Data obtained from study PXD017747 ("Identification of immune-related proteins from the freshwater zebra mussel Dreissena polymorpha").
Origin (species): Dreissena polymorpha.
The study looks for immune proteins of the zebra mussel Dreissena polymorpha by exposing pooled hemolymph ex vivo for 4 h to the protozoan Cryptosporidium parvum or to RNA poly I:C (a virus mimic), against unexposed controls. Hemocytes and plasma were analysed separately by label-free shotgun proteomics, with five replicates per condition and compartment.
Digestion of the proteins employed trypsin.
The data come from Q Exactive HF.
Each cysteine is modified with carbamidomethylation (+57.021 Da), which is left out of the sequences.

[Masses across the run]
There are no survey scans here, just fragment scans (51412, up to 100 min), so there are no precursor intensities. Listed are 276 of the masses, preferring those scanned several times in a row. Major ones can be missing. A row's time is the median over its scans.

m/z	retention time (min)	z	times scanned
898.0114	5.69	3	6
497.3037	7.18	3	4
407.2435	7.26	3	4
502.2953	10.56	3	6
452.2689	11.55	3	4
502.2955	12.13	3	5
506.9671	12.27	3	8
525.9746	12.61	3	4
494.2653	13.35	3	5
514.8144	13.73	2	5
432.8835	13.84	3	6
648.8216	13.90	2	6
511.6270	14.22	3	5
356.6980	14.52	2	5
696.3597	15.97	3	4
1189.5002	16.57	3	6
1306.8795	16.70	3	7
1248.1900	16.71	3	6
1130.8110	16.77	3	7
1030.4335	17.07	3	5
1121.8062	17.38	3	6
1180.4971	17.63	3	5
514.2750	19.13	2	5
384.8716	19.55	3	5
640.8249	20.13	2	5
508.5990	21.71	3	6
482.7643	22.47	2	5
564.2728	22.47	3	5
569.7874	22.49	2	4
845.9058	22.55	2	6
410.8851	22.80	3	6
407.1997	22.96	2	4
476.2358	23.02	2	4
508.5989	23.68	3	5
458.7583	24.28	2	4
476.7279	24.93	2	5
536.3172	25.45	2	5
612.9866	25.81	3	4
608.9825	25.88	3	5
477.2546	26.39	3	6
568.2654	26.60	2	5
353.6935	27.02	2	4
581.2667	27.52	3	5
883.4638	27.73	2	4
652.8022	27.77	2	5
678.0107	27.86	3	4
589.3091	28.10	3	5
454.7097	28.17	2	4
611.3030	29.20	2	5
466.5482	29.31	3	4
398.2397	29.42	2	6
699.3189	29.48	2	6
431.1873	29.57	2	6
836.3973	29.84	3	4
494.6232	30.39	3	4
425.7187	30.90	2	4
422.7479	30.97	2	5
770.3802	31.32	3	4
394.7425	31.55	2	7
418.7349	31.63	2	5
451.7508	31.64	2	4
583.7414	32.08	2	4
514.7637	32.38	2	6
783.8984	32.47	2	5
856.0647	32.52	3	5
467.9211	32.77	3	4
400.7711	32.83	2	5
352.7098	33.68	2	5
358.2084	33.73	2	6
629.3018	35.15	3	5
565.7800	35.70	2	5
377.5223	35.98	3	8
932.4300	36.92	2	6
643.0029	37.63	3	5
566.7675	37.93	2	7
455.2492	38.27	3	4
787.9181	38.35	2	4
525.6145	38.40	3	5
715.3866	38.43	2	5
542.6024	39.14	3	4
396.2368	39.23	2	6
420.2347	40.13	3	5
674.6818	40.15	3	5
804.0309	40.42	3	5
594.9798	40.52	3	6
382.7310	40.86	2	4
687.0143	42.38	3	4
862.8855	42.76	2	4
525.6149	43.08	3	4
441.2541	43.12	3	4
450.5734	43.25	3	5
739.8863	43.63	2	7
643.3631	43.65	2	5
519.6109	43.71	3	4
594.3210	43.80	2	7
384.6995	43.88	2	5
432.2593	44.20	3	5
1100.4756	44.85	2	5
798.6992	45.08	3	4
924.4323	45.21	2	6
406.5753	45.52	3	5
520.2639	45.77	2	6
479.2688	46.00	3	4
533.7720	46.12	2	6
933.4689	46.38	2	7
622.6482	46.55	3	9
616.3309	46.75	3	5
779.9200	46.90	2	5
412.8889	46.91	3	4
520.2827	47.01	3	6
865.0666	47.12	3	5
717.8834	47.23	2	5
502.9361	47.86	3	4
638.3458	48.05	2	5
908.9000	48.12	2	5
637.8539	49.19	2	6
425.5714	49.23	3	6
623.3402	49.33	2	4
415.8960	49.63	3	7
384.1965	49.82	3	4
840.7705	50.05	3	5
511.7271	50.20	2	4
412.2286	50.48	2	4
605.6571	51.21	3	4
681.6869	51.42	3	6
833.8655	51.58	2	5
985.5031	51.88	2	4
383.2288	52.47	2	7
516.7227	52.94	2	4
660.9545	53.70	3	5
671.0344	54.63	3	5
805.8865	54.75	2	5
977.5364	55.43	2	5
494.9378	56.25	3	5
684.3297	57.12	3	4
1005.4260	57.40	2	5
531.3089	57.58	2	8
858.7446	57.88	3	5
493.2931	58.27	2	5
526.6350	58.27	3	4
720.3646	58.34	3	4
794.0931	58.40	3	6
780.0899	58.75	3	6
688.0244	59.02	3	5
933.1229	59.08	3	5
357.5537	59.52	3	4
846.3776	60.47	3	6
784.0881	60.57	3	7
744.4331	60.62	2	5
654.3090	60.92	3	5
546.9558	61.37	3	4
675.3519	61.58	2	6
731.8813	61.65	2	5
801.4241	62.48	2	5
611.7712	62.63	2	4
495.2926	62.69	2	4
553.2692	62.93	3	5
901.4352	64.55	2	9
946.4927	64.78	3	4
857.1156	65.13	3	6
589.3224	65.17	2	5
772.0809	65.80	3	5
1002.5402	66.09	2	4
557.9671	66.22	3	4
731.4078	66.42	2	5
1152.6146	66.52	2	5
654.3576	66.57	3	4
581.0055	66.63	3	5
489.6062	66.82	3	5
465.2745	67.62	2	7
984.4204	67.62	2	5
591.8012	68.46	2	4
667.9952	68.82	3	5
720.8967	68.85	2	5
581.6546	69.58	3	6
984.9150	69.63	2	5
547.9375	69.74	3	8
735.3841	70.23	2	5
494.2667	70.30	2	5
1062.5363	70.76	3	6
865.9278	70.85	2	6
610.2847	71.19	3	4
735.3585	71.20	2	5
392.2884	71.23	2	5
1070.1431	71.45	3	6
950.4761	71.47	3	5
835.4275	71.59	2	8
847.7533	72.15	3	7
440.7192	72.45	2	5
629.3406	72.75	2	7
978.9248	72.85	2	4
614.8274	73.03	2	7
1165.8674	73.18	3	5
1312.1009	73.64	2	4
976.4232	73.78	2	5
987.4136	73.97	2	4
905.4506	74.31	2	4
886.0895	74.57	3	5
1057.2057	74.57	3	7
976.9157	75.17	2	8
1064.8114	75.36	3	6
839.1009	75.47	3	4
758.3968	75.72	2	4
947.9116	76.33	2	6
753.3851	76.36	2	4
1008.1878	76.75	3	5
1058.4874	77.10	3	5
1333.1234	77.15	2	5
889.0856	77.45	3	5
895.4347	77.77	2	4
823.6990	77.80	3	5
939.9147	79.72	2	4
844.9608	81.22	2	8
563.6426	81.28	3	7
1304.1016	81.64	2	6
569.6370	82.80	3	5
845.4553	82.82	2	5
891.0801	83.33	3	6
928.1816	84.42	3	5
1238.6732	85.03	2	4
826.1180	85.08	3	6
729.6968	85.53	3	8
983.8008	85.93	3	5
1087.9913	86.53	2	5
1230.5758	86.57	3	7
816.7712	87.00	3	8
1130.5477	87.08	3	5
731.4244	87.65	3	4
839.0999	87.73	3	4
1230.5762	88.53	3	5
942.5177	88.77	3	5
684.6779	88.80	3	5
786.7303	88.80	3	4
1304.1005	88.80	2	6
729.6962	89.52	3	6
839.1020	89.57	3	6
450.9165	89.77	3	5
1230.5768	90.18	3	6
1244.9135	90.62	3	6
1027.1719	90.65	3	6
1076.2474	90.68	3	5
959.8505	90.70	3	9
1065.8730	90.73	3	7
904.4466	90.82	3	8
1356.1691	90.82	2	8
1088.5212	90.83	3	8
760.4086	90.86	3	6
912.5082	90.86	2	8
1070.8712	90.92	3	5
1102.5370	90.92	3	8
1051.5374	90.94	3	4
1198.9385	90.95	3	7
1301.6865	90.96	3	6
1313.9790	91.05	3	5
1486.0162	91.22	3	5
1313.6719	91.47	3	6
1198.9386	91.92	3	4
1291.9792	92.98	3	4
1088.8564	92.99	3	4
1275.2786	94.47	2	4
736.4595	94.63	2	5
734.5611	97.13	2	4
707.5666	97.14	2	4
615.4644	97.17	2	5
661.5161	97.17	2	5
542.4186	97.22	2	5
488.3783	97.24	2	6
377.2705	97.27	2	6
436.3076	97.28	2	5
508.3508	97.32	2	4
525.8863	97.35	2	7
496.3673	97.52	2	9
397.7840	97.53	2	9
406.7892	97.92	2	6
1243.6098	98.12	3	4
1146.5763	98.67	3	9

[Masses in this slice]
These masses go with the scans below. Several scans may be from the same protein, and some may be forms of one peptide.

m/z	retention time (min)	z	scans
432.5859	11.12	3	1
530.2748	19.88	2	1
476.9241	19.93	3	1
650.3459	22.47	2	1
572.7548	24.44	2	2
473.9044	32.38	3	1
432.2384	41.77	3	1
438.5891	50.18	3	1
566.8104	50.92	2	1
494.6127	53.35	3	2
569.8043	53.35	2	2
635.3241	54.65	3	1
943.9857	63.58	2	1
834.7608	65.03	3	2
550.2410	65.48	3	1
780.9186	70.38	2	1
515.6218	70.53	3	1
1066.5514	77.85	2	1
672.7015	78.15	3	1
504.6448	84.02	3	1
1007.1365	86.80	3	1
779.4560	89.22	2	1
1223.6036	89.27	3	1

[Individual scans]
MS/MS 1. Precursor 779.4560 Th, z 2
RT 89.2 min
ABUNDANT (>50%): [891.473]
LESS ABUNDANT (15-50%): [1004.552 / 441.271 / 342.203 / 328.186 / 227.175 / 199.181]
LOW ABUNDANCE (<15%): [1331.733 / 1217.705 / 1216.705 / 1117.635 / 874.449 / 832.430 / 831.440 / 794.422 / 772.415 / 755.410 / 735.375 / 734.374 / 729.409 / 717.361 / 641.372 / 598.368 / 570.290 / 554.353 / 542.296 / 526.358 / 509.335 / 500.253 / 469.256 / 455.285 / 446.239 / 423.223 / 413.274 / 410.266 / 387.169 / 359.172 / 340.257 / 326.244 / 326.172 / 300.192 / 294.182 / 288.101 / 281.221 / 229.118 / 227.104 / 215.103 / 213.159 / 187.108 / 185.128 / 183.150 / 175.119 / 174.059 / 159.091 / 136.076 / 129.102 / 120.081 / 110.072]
Call: ILDVLLPPVEFFR (confidence 0.99)
Identified fragments:
175.119 y1
469.256 y3
794.422 y6
891.473 y7
446.239 y7++
1004.552 y8
1117.635 y9
1216.705 y10
1331.733 y11
227.175 b2
342.203 b3
441.271 b4
554.353 b5
874.449 y7-NH3
199.181 a2
413.274 a4
526.358 a5
187.108 DV-CO internal
213.159 VL internal
215.103 DV internal
229.118 LD internal
294.182 PPV internal
326.172 PVE internal
326.244 VLL internal
328.186 LDV internal
423.223 PPVE internal
570.290 PPVEF internal
717.361 PPVEFF internal
120.081 imm F
1217.705 y10 iso1

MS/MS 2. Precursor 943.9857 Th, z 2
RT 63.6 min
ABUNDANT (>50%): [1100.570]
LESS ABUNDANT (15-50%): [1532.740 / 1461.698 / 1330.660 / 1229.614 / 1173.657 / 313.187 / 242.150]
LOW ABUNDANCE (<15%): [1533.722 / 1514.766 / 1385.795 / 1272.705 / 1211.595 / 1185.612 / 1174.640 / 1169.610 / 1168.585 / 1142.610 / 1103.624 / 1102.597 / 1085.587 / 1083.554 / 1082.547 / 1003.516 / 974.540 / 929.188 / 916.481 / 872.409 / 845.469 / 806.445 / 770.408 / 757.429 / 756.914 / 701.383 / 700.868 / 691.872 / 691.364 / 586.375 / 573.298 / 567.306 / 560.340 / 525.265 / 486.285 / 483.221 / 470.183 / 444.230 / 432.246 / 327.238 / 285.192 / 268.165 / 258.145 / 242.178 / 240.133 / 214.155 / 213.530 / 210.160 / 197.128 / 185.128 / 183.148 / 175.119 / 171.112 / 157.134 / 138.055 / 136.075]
Call: IGAIAMTEPSAGSDLQGIR (confidence 0.99)
Identified fragments:
175.119 y1
916.481 y9
1003.516 y10
1100.570 y11
1229.614 y12
1330.660 y13
1461.698 y14
1532.740 y15
171.112 b2
242.150 b3
770.408 y7-H2O
1211.595 y12-H2O
214.155 a3
157.134 AI-CO internal
185.128 AI internal
313.187 GAIA internal

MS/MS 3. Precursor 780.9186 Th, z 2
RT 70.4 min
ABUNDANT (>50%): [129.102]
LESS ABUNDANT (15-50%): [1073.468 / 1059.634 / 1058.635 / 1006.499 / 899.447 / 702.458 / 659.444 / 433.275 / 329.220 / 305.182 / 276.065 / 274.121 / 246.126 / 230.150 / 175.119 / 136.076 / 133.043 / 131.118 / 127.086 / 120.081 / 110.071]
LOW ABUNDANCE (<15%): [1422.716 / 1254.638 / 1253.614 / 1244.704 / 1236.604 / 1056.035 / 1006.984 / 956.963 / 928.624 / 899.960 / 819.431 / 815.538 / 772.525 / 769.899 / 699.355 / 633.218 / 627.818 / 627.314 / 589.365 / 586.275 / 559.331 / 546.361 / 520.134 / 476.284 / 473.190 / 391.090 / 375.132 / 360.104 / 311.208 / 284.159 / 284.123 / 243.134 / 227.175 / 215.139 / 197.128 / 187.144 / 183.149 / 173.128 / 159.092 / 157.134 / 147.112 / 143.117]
Call: ICDDELILIK[Carbamyl]GTK (confidence 0.85) or other (confidence 0.15)
Identified fragments:
147.112 y1
305.182 y3
476.284 y4
589.365 y5
702.458 y6
815.538 y7
928.624 y8
274.121 b2
633.218 b5
129.102 y1-H2O
230.150 y2-H2O
699.355 b12-NH3++
246.126 a2
133.043 imm C(cam)

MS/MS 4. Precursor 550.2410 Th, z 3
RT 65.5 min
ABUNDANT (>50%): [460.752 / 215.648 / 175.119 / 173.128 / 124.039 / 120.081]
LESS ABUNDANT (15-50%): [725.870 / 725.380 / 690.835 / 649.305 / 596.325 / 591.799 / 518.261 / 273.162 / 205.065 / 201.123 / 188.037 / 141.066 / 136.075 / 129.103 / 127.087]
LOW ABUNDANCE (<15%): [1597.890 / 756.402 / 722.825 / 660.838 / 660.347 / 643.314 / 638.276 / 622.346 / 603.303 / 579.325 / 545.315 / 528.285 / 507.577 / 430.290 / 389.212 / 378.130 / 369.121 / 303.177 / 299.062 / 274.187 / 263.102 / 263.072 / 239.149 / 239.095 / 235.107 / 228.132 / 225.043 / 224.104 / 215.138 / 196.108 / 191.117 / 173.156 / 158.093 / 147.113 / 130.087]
Call: GM[Oxidation]M[Oxidation]DFDFLDDVRR (confidence 0.99)
Identified fragments:
175.119 y1
430.290 y3
215.648 y3++
545.315 y4
273.162 y4++
660.347 y5
460.752 y7++
518.261 y8++
591.799 y9++
649.305 y10++
722.825 y11++
205.065 b2
158.093 y1-NH3
528.285 y4-NH3
643.314 y5-NH3
756.402 y6-NH3
690.835 y11-CH4SO++
141.066 b2-CH4SO
235.107 DF-CO internal
263.102 DF internal
378.130 DFD internal
120.081 imm F

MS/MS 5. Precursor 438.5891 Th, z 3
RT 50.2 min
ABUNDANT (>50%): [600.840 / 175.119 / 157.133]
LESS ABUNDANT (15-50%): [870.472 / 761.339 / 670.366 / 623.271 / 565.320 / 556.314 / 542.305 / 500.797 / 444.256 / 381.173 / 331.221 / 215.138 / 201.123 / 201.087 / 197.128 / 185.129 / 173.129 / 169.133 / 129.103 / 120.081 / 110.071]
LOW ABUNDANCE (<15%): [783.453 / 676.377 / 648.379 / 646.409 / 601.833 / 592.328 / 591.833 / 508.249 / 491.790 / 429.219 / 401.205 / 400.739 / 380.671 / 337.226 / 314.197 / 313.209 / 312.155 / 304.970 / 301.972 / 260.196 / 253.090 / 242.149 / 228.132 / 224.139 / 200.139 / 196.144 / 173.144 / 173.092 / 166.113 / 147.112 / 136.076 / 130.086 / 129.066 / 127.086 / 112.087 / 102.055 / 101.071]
Call: LAELSLQIDRR (confidence 0.99)
Identified fragments:
175.119 y1
331.221 y2
166.113 y2++
400.739 y6++
444.256 y7++
500.797 y8++
565.320 y9++
600.840 y10++
185.129 b2
313.209 y2-H2O
314.197 y2-NH3
429.219 y3-NH3
542.305 y4-NH3
670.366 y5-NH3
783.453 y6-NH3
870.472 y7-NH3
491.790 y8-H2O++
556.314 y9-H2O++
591.833 y10-H2O++
592.328 y10-NH3++
157.133 a2
173.092 AE-CO internal
173.129 LS-CO internal
201.087 AE internal
201.123 LS internal
242.149 LQ internal
401.205 AELS internal
101.071 imm Q
102.055 imm E
112.087 imm R-NH3

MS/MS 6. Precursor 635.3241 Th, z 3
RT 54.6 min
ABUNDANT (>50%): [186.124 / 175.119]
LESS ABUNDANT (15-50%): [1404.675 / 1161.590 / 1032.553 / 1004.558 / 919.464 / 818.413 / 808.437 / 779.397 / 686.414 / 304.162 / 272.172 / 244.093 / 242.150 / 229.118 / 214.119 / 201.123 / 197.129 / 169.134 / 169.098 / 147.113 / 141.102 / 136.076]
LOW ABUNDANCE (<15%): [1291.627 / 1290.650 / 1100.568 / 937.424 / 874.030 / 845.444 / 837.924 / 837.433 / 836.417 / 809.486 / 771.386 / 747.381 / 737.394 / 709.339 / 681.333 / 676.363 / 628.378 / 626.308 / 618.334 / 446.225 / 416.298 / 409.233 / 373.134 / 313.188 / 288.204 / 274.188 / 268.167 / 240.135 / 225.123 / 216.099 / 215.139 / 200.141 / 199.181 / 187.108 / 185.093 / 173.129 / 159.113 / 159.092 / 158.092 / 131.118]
Call: NVVSVNEELTAEEWKR picked at isotope +1 (confidence 0.99)
Identified fragments:
175.119 y1
618.334 y4
747.381 y5
818.413 y6
919.464 y7
1032.553 y8
1161.590 y9
1404.675 y11
214.119 b2
313.188 b3
158.092 y1-NH3
836.417 y14-H2O++
186.124 a2
373.134 NEE internal
159.092 imm W

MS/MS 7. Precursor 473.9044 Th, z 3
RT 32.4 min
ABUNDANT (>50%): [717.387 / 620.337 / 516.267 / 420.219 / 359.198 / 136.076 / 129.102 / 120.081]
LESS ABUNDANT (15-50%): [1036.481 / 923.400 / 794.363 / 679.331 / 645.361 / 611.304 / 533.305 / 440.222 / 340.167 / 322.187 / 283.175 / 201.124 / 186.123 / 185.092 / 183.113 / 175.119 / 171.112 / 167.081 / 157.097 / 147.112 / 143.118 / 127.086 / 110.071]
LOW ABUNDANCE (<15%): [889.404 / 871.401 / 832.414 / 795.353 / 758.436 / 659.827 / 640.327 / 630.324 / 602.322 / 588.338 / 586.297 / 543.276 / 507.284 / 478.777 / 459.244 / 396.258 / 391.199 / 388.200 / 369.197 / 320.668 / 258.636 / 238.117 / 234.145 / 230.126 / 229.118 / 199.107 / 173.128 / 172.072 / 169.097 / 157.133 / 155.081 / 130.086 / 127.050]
Call: TPGKLEDYGHRF (confidence 0.99)
Identified fragments:
322.187 y2
459.244 y3
230.126 y3++
516.267 y4
258.636 y4++
679.331 y5
340.167 y5++
794.363 y6
923.400 y7
1036.481 y8
611.304 y10++
659.827 y11++
440.222 y11+++
199.107 b2
238.117 b3-H2O
171.112 a2
283.175 PGK internal
396.258 PGKL internal
640.327 PGKLED internal
110.071 imm H
120.081 imm F
136.076 imm Y

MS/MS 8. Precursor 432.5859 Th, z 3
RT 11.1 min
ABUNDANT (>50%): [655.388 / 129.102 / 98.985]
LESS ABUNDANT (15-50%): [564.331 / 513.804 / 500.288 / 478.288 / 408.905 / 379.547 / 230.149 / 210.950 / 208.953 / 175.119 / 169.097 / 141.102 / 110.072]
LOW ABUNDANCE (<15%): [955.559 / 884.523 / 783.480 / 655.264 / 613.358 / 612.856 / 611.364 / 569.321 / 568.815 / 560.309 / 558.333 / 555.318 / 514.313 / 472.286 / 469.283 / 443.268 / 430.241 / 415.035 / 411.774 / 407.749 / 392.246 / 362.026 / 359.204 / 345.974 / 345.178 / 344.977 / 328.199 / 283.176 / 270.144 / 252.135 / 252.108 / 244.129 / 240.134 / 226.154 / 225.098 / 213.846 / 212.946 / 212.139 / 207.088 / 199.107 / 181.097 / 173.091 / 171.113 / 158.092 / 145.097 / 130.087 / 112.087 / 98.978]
Call: APTAATKPKAPSR (confidence 0.99)
Identified fragments:
175.119 y1
359.204 y3
430.241 y4
558.333 y5
655.388 y6
328.199 y6++
783.480 y7
392.246 y7++
884.523 y8
955.559 y9
478.288 y9++
513.804 y10++
564.331 y11++
612.856 y12++
408.905 y12+++
169.097 b2
270.144 b3
469.283 b10++
158.092 y1-NH3
555.318 y11-H2O++
252.135 b3-H2O
141.102 a2
145.097 TA-CO internal
171.113 PT-CO internal
173.091 TA internal
181.097 PT-H2O internal
199.107 PT internal
212.139 TK-H2O internal
226.154 KP internal
230.149 TK internal
244.129 TAA internal
345.178 TAAT internal
112.087 imm R-NH3
613.358 y12++ iso1

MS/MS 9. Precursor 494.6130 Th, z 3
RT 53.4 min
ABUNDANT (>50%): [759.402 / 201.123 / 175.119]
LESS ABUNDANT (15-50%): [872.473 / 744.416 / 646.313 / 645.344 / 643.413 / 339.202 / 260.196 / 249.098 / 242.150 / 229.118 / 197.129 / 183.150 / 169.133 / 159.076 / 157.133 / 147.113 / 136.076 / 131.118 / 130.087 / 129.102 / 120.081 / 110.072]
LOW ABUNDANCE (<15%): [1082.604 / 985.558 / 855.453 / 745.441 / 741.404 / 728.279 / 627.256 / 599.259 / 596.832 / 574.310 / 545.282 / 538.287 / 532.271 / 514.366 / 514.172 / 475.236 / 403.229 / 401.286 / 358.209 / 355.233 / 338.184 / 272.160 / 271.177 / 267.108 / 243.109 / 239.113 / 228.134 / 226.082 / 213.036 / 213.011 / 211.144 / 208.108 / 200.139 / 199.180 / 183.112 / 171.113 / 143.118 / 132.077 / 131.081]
Call: TGLQPLQVAVHYR (confidence 0.99)
Identified fragments:
175.119 y1
338.184 y2
475.236 y3
574.310 y4
645.344 y5
744.416 y6
872.473 y7
985.558 y8
1082.604 y9
159.076 b2
272.160 b3
855.453 y7-NH3
131.081 a2
339.202 LQP internal
110.072 imm H
136.076 imm Y

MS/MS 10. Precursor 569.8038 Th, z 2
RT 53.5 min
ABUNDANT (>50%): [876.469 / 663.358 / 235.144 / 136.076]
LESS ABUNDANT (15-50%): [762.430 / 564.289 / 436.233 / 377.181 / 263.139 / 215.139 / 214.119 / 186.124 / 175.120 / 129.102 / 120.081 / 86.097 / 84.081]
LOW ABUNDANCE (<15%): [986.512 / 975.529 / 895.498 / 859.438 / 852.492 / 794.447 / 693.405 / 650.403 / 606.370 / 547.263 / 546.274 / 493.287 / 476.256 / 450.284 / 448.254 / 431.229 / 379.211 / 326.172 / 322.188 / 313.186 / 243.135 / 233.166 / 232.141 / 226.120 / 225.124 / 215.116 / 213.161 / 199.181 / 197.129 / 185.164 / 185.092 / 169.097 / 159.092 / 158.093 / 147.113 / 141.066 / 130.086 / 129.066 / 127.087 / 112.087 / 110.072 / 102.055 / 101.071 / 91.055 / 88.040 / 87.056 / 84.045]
Call: YVNVVQGFGR (confidence 0.99)
Identified fragments:
175.120 y1
232.141 y2
379.211 y3
436.233 y4
564.289 y5
663.358 y6
762.430 y7
876.469 y8
975.529 y9
263.139 b2
377.181 b3
476.256 b4
158.093 y1-NH3
215.116 y2-NH3
547.263 y5-NH3
859.438 y8-NH3
235.144 a2
448.254 a4
186.124 VN-CO internal
214.119 VN internal
313.186 VNV internal
84.045 imm Q-NH3
87.056 imm N
101.071 imm Q
112.087 imm R-NH3
120.081 imm F
136.076 imm Y

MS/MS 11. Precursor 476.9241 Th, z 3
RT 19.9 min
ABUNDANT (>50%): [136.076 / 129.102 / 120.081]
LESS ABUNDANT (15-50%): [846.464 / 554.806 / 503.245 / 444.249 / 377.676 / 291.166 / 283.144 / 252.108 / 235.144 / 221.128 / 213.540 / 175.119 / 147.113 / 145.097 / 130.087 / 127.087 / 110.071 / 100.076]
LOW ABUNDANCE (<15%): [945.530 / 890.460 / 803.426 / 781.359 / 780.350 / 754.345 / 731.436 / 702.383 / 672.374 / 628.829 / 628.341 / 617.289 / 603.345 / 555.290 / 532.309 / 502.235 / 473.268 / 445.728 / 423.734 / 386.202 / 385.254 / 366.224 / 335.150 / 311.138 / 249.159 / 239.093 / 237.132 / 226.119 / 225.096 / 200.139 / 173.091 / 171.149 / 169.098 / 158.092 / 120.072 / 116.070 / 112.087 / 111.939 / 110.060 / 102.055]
Call: ATFYVDKAKQEK picked at isotope +1 (confidence 0.99)
Identified fragments:
147.113 y1
532.309 y4
603.345 y5
731.436 y6
366.224 y6++
846.464 y7
423.734 y7++
945.530 y8
473.268 y8++
554.806 y9++
628.341 y10++
173.091 b2
129.102 y1-H2O
130.087 y1-NH3
386.202 y3-H2O
145.097 a2
102.055 imm E
120.081 imm F
136.076 imm Y

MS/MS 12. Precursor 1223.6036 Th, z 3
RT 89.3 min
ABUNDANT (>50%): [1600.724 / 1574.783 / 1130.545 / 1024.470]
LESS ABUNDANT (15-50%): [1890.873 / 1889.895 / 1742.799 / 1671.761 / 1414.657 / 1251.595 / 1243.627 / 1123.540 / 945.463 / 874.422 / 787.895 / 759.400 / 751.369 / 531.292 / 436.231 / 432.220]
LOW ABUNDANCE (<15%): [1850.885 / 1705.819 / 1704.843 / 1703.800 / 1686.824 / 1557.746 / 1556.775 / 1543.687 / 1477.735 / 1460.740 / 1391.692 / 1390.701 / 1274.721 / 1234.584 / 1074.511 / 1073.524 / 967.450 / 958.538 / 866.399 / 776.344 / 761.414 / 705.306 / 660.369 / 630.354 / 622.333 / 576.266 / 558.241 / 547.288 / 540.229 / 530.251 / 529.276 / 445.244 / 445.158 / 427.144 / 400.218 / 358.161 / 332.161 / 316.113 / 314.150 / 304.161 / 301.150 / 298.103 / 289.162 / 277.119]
Call: ATGAVFITTLANLEGEETFEPSFLGQADEVVQER (confidence 0.99)
Identified fragments:
304.161 y2
432.220 y3
531.292 y4
630.354 y5
759.400 y6
874.422 y7
945.463 y8
1073.524 y9
1130.545 y10
1243.627 y11
1390.701 y12
1477.735 y13
1574.783 y14
787.895 y14++
1703.800 y15
1850.885 y16
301.150 b4
400.218 b5
547.288 b6
660.369 b7
761.414 b8
1556.775 y14-H2O
1557.746 y14-NH3
529.276 b6-H2O
277.119 FE internal
314.150 PSF-H2O internal
332.161 PSF internal
445.244 PSFL internal
Likely also present: EADELFAAGEYQVGTDESVFNR (2+, m/z 1224.05): y2 289.162, b3 316.113, y3 436.231, b4 445.158, b5 558.241, y5 622.333, b6 705.306, y6 751.369, b7 776.344, y7 866.399, y8 967.450, y9 1024.470, y10 1123.540, y11 1251.595, y12 1414.657, y14 1600.724, y15 1671.761, y16 1742.799

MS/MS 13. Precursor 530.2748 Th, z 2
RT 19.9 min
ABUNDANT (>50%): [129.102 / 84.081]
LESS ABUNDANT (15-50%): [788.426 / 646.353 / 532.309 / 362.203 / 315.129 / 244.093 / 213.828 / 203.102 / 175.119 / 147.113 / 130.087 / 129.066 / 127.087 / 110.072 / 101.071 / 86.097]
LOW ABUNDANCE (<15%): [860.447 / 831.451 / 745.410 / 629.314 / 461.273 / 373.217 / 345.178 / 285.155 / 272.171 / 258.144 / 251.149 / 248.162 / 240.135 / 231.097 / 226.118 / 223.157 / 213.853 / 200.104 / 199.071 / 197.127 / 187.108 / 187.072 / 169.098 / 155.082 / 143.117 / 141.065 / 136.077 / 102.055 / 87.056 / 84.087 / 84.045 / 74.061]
Call: AGADVNAVNTK (confidence 0.99)
Identified fragments:
147.113 y1
248.162 y2
362.203 y3
461.273 y4
532.309 y5
646.353 y6
373.217 y7++
860.447 y8
129.066 b2
200.104 b3
315.129 b4
129.102 y1-H2O
130.087 y1-NH3
345.178 y3-NH3
258.144 y5-NH3++
101.071 a2
244.093 GAD internal
285.155 VNA internal
74.061 imm T
84.081 imm K-NH3
87.056 imm N

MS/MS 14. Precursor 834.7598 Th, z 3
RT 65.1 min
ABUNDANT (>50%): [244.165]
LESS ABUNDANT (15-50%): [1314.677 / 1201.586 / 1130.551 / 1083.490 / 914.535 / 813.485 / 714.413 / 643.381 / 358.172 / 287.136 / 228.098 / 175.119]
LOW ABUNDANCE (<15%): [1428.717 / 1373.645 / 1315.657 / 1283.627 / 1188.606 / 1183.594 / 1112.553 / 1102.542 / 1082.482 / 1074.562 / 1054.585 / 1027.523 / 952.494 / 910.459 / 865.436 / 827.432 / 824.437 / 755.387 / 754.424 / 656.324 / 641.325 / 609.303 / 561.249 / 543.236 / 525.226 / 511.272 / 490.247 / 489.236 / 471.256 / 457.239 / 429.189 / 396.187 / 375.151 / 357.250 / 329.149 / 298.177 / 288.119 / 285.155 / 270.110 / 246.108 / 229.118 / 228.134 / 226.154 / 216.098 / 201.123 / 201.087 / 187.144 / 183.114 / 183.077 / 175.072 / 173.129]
Call: SSAESVLVHGYALNCTVASQALPK (confidence 0.99)
Identified fragments:
244.165 y2
357.250 y3
643.381 y6
714.413 y7
813.485 y8
914.535 y9
1074.562 y10
1188.606 y11
865.436 y16++
175.072 b2
246.108 b3
375.151 b4
561.249 b6
910.459 b9
1130.551 b11
1201.586 b12
1314.677 b13
1428.717 b14
226.154 y2-H2O
228.098 b3-H2O
543.236 b6-H2O
656.324 b7-H2O
755.387 b8-H2O
1112.553 b11-H2O
1183.594 b12-H2O
173.129 TV-CO internal
183.077 AE-H2O internal
183.114 TV-H2O internal
201.087 AE internal
201.123 TV internal
216.098 SQ internal
228.134 LN internal
270.110 SAE-H2O internal
287.136 ASQ internal
288.119 SAE internal
358.172 ASQA internal
429.189 HGYA internal

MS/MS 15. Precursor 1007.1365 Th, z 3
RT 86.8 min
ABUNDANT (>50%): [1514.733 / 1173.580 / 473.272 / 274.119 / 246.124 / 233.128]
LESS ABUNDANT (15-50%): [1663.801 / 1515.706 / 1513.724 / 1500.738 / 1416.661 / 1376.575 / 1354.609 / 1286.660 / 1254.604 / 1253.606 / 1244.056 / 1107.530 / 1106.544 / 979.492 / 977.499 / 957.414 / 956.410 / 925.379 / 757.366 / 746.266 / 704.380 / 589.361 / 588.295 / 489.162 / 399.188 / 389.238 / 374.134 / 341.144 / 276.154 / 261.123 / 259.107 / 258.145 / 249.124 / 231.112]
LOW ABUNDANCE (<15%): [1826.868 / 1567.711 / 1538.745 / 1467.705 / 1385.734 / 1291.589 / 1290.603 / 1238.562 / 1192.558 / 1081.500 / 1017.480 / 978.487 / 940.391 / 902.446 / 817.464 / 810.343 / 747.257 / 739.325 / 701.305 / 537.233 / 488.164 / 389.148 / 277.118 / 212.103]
Call: EFDDQEMLALYYDVIGVDKADDPTQK picked at isotope +1 (confidence 0.90)
Identified fragments:
473.272 y4
588.295 y5
902.446 y8
1017.480 y9
1173.580 y11
1286.660 y12
1385.734 y13
1500.738 y14
1663.801 y15
1826.868 y16
277.118 b2
258.145 y2-NH3
259.107 b2-H2O
374.134 b3-H2O
489.162 b4-H2O
746.266 b6-H2O
747.257 b6-NH3
249.124 a2
389.148 QEM internal
488.164 DDQE internal

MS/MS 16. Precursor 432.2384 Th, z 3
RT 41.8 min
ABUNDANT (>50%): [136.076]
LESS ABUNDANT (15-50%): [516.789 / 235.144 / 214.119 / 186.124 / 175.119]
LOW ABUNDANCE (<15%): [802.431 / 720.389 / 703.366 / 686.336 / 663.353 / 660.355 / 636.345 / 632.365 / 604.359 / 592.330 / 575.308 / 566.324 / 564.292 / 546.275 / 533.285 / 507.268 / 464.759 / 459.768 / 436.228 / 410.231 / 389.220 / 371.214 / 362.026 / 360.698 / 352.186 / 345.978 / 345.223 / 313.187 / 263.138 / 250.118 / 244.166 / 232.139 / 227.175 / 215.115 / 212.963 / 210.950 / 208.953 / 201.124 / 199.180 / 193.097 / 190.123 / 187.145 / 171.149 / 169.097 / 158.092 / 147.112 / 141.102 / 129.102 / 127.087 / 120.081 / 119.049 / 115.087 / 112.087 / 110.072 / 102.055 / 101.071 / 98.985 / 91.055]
Compared with scan 10, the neutral mass is about 156.10 Da heavier. Recurring here: scan 10's b2 and y1. Shifted by that mass: that scan's y4 to 592.330 (y5 here), y5 to 720.389 (y6 here).
Call: YVNVVQGFGRR (confidence 0.99)
Identified fragments:
175.119 y1
592.330 y5
720.389 y6
360.698 y6++
410.231 y7++
459.768 y8++
516.789 y9++
566.324 y10++
263.138 b2
575.308 b5
703.366 b6
158.092 y1-NH3
371.214 y3-NH3
352.186 y6-NH3++
802.431 y7-NH3
235.144 a2
186.124 VN-CO internal
214.119 VN internal
313.187 VNV internal
101.071 imm Q
112.087 imm R-NH3
120.081 imm F
136.076 imm Y

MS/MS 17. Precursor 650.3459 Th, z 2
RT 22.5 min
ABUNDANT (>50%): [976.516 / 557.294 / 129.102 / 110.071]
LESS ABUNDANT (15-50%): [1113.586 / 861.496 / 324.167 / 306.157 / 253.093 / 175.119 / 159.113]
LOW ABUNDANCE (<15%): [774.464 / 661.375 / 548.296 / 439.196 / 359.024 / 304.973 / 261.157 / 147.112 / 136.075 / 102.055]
Call: SVHDSLCVVKR (confidence 0.99)
Identified fragments:
175.119 y1
661.375 y5
774.464 y6
861.496 y7
976.516 y8
1113.586 y9
557.294 y9++
324.167 b3
439.196 b4
548.296 y9-H2O++
306.157 b3-H2O
159.113 a2
253.093 HD internal
110.071 imm H

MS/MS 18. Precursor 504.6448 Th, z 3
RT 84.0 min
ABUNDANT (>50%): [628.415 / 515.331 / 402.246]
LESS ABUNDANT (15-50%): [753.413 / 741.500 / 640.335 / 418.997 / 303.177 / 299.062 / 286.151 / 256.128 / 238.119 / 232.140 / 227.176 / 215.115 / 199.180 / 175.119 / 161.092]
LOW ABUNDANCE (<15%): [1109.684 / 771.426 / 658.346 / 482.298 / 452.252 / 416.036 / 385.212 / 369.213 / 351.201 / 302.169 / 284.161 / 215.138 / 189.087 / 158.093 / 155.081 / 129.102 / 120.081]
Call: TSITPGTILILVAGR (confidence 0.99)
Identified fragments:
175.119 y1
232.140 y2
303.177 y3
402.246 y4
515.331 y5
628.415 y6
741.500 y7
189.087 b2
302.169 b3
658.346 b7
771.426 b8
158.093 y1-NH3
215.115 y2-NH3
286.151 y3-NH3
284.161 b3-H2O
385.212 b4-H2O
640.335 b7-H2O
753.413 b8-H2O
161.092 a2
155.081 PG internal
199.180 IL-CO internal
215.138 IT internal
227.176 IL internal
238.119 TPG-H2O internal
256.128 TPG internal
369.213 ITPG internal
482.298 PGTIL internal

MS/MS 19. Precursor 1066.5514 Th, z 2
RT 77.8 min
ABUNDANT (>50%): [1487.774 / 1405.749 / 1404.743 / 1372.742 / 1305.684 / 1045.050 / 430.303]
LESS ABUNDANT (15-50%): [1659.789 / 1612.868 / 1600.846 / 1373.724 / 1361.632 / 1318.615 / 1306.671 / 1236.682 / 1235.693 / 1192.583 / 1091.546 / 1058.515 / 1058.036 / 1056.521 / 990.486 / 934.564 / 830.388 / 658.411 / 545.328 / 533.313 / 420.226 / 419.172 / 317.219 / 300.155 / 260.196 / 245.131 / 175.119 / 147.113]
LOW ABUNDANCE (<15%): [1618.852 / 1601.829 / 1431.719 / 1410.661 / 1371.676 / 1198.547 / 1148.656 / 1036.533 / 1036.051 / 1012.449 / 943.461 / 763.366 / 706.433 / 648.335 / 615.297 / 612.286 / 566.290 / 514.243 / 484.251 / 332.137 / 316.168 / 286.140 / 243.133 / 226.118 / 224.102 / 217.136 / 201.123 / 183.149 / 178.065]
Call: IMAAGANVVLTTGGIDDLCLK (confidence 0.90)
Identified fragments:
147.113 y1
260.196 y2
420.226 y3
533.313 y4
648.335 y5
763.366 y6
990.486 y9
1091.546 y10
1192.583 y11
1305.684 y12
1404.743 y13
245.131 b2
316.168 b3
1600.846 y15-NH3
612.286 b7-NH3
217.136 a2
1058.036 prec-NH3++
286.140 GID internal
1405.749 y13 iso1

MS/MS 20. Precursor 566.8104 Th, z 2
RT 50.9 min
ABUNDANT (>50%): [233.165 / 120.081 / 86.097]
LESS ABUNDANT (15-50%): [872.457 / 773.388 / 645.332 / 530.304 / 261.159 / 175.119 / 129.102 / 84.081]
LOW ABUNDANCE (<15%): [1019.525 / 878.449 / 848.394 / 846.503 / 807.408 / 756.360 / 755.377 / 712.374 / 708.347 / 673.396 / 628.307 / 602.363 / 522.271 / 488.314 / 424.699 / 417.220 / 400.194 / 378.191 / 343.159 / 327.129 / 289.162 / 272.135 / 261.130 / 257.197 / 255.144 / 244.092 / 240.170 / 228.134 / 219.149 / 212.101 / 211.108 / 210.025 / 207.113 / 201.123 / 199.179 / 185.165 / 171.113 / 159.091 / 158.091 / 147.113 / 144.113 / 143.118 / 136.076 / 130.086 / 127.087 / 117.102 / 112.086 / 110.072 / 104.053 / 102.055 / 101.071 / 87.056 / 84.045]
Call: LFVQDLQNR (confidence 0.99)
Identified fragments:
175.119 y1
289.162 y2
417.220 y3
530.304 y4
645.332 y5
773.388 y6
872.457 y7
1019.525 y8
261.159 b2
158.091 y1-NH3
272.135 y2-NH3
400.194 y3-NH3
628.307 y5-NH3
755.377 y6-H2O
756.360 y6-NH3
378.191 y6-H2O++
233.165 a2
228.134 VQ internal
244.092 QD internal
343.159 VQD internal
84.045 imm Q-NH3
86.097 imm L/I
87.056 imm N
101.071 imm Q
112.086 imm R-NH3
120.081 imm F

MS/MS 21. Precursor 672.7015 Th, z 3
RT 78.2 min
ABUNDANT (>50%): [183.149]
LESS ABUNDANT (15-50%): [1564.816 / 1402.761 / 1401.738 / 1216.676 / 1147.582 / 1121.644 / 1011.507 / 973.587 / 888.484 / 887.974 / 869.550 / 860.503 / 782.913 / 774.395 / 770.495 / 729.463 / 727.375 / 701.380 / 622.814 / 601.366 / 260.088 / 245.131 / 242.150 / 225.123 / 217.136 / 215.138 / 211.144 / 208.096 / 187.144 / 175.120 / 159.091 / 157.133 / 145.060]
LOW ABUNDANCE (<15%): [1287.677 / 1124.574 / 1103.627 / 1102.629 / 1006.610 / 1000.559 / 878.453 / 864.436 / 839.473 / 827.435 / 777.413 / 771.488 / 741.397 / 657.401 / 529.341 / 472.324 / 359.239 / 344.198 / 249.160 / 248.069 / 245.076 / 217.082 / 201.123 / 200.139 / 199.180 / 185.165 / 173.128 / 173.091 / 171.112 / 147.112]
Call: LQPIYGGANEIMKELIAR (confidence 0.99)
Identified fragments:
175.120 y1
359.239 y3
472.324 y4
601.366 y5
729.463 y6
860.503 y7
973.587 y8
1102.629 y9
1216.676 y10
701.380 y13++
1564.816 y14
782.913 y14++
887.974 y16++
242.150 b2
774.395 y14-NH3++
225.123 b2-NH3
1103.627 y9 iso1

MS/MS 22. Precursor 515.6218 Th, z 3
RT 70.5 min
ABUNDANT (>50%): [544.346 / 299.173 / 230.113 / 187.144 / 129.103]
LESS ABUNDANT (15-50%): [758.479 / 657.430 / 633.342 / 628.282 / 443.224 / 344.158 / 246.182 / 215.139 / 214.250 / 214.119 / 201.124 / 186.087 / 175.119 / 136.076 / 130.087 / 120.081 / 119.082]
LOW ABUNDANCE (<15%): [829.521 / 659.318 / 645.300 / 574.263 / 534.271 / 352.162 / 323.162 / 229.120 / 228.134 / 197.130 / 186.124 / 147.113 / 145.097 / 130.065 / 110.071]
Call: TQNVMAAATIANIVK (confidence 0.99)
Identified fragments:
147.113 y1
246.182 y2
544.346 y5
657.430 y6
758.479 y7
829.521 y8
230.113 b2
344.158 b3
443.224 b4
574.263 b5
645.300 b6
129.103 y1-H2O
130.087 y1-NH3
628.282 b6-NH3
214.119 AAA internal
299.173 IAN internal

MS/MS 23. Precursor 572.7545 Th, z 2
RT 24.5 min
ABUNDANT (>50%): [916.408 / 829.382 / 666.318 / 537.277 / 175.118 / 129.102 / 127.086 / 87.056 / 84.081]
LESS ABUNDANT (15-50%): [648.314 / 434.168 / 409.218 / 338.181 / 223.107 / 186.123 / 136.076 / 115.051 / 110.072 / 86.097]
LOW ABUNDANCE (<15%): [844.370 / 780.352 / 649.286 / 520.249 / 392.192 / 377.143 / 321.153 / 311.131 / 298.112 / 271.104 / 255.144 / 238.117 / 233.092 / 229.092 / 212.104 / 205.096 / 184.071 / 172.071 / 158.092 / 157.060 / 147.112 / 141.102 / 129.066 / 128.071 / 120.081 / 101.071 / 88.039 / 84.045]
Call: GGNSYEQAYR (confidence 0.99)
Identified fragments:
175.118 y1
338.181 y2
409.218 y3
537.277 y4
666.318 y5
829.382 y6
916.408 y7
115.051 b2
229.092 b3
158.092 y1-NH3
321.153 y2-NH3
392.192 y3-NH3
520.249 y4-NH3
648.314 y5-H2O
649.286 y5-NH3
298.112 b4-H2O
87.056 a2
172.071 GN internal
84.045 imm E-H2O
101.071 imm Q
136.076 imm Y

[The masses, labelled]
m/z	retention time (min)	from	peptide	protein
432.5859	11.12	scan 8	APTAATKPKAPSR	Large ribosomal subunit protein eL6 (A0A9D4RZ92)
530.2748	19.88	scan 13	AGADVNAVNTK	Uncharacterized protein (A0A9D4LAK5)
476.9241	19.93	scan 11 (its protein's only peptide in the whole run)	ATFYVDKAKQEK picked at isotope +1	Prohibitin (A0A9D4H2W6) (rests on one peptide)
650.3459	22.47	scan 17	SVHDSLCVVKR	T-complex protein 1 subunit alpha (A0A9D4LJC9)
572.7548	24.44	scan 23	GGNSYEQAYR	T-complex protein 1 subunit alpha (A0A9D4LJC9)
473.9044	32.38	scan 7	TPGKLEDYGHRF	NADH dehydrogenase [ubiquinone] 1 alpha subcomplex subunit 7 (A0A9D4BMT2)
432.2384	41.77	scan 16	YVNVVQGFGRR	Ubiquitin-like domain-containing protein (A0A9D4KVG1)
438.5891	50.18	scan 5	LAELSLQIDRR	Kinesin-like protein (A0A9D4FG70)
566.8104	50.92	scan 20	LFVQDLQNR	Kinesin-like protein (A0A9D4FG70)
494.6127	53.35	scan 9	TGLQPLQVAVHYR	Uncharacterized protein (A0A9D4LAK5)
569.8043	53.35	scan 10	YVNVVQGFGR	Ubiquitin-like domain-containing protein (A0A9D4KVG1)
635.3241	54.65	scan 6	NVVSVNEELTAEEWKR picked at isotope +1	Kinesin-like protein (A0A9D4FG70)
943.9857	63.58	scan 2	IGAIAMTEPSAGSDLQGIR	Long-chain specific acyl-CoA dehydrogenase, mitochondrial (A0A9D3YPJ5)
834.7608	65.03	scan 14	SSAESVLVHGYALNCTVASQALPK	T-complex protein 1 subunit alpha (A0A9D4LJC9)
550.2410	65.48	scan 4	GM[Oxidation]M[Oxidation]DFDFLDDVRR	Signal peptidase complex catalytic subunit SEC11 (A0A9D4QXB6)
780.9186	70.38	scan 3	ICDDELILIK[Carbamyl]GTK	T-complex protein 1 subunit alpha (A0A9D4LJC9)
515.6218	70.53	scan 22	TQNVMAAATIANIVK	T-complex protein 1 subunit alpha (A0A9D4LJC9)
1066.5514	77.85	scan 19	IMAAGANVVLTTGGIDDLCLK	T-complex protein 1 subunit alpha (A0A9D4LJC9)
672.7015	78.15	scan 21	LQPIYGGANEIMKELIAR	Long-chain specific acyl-CoA dehydrogenase, mitochondrial (A0A9D3YPJ5)
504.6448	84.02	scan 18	TSITPGTILILVAGR	Large ribosomal subunit protein eL6 (A0A9D4RZ92)
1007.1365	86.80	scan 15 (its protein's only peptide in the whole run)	EFDDQEMLALYYDVIGVDKADDPTQK picked at isotope +1	ATP synthase F(0) complex subunit e, mitochondrial (A0A9D4LCJ4) (rests on one peptide)
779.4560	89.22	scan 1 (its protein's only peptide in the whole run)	ILDVLLPPVEFFR	Vitellogenin domain-containing protein (A0A9D4LTV2) (rests on one peptide)
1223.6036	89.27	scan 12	ATGAVFITTLANLEGEETFEPSFLGQADEVVQER	T-complex protein 1 subunit alpha (A0A9D4LJC9)

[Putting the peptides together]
- Scans 2 and 21: 2 peptides of Long-chain specific acyl-CoA dehydrogenase, mitochondrial (DPMN_077922, A0A9D3YPJ5). These scans cover residues 163-181 and 403-420 of its 425 residues.
- Scans 3, 12, 14, 17, 19, 22 and 23: 7 peptides of T-complex protein 1 subunit alpha (DPMN_102628, A0A9D4LJC9). These scans cover residues 22-36, 207-230, 281-301, 325-371, 394-404 and 542-551 of its 555 residues.
- Scans 5, 6 and 20: 3 peptides of Kinesin-like protein (DPMN_149554, A0A9D4FG70). These scans cover residues 340-355, 777-787 and 814-822 of its 970 residues.
- Scans 8 and 18: 2 peptides of Large ribosomal subunit protein eL6 (DPMN_010615, A0A9D4RZ92). These scans cover residues 2-14 and 65-79 of its 214 residues.
- Scans 9 and 13: 2 peptides of Uncharacterized protein (DPMN_097146, A0A9D4LAK5). These scans cover residues 42-65 of its 247 residues.
- Scans 10 and 16: 2 peptides of Ubiquitin-like domain-containing protein (DPMN_088939, A0A9D4KVG1). These scans cover residues 133-143 of its 150 residues.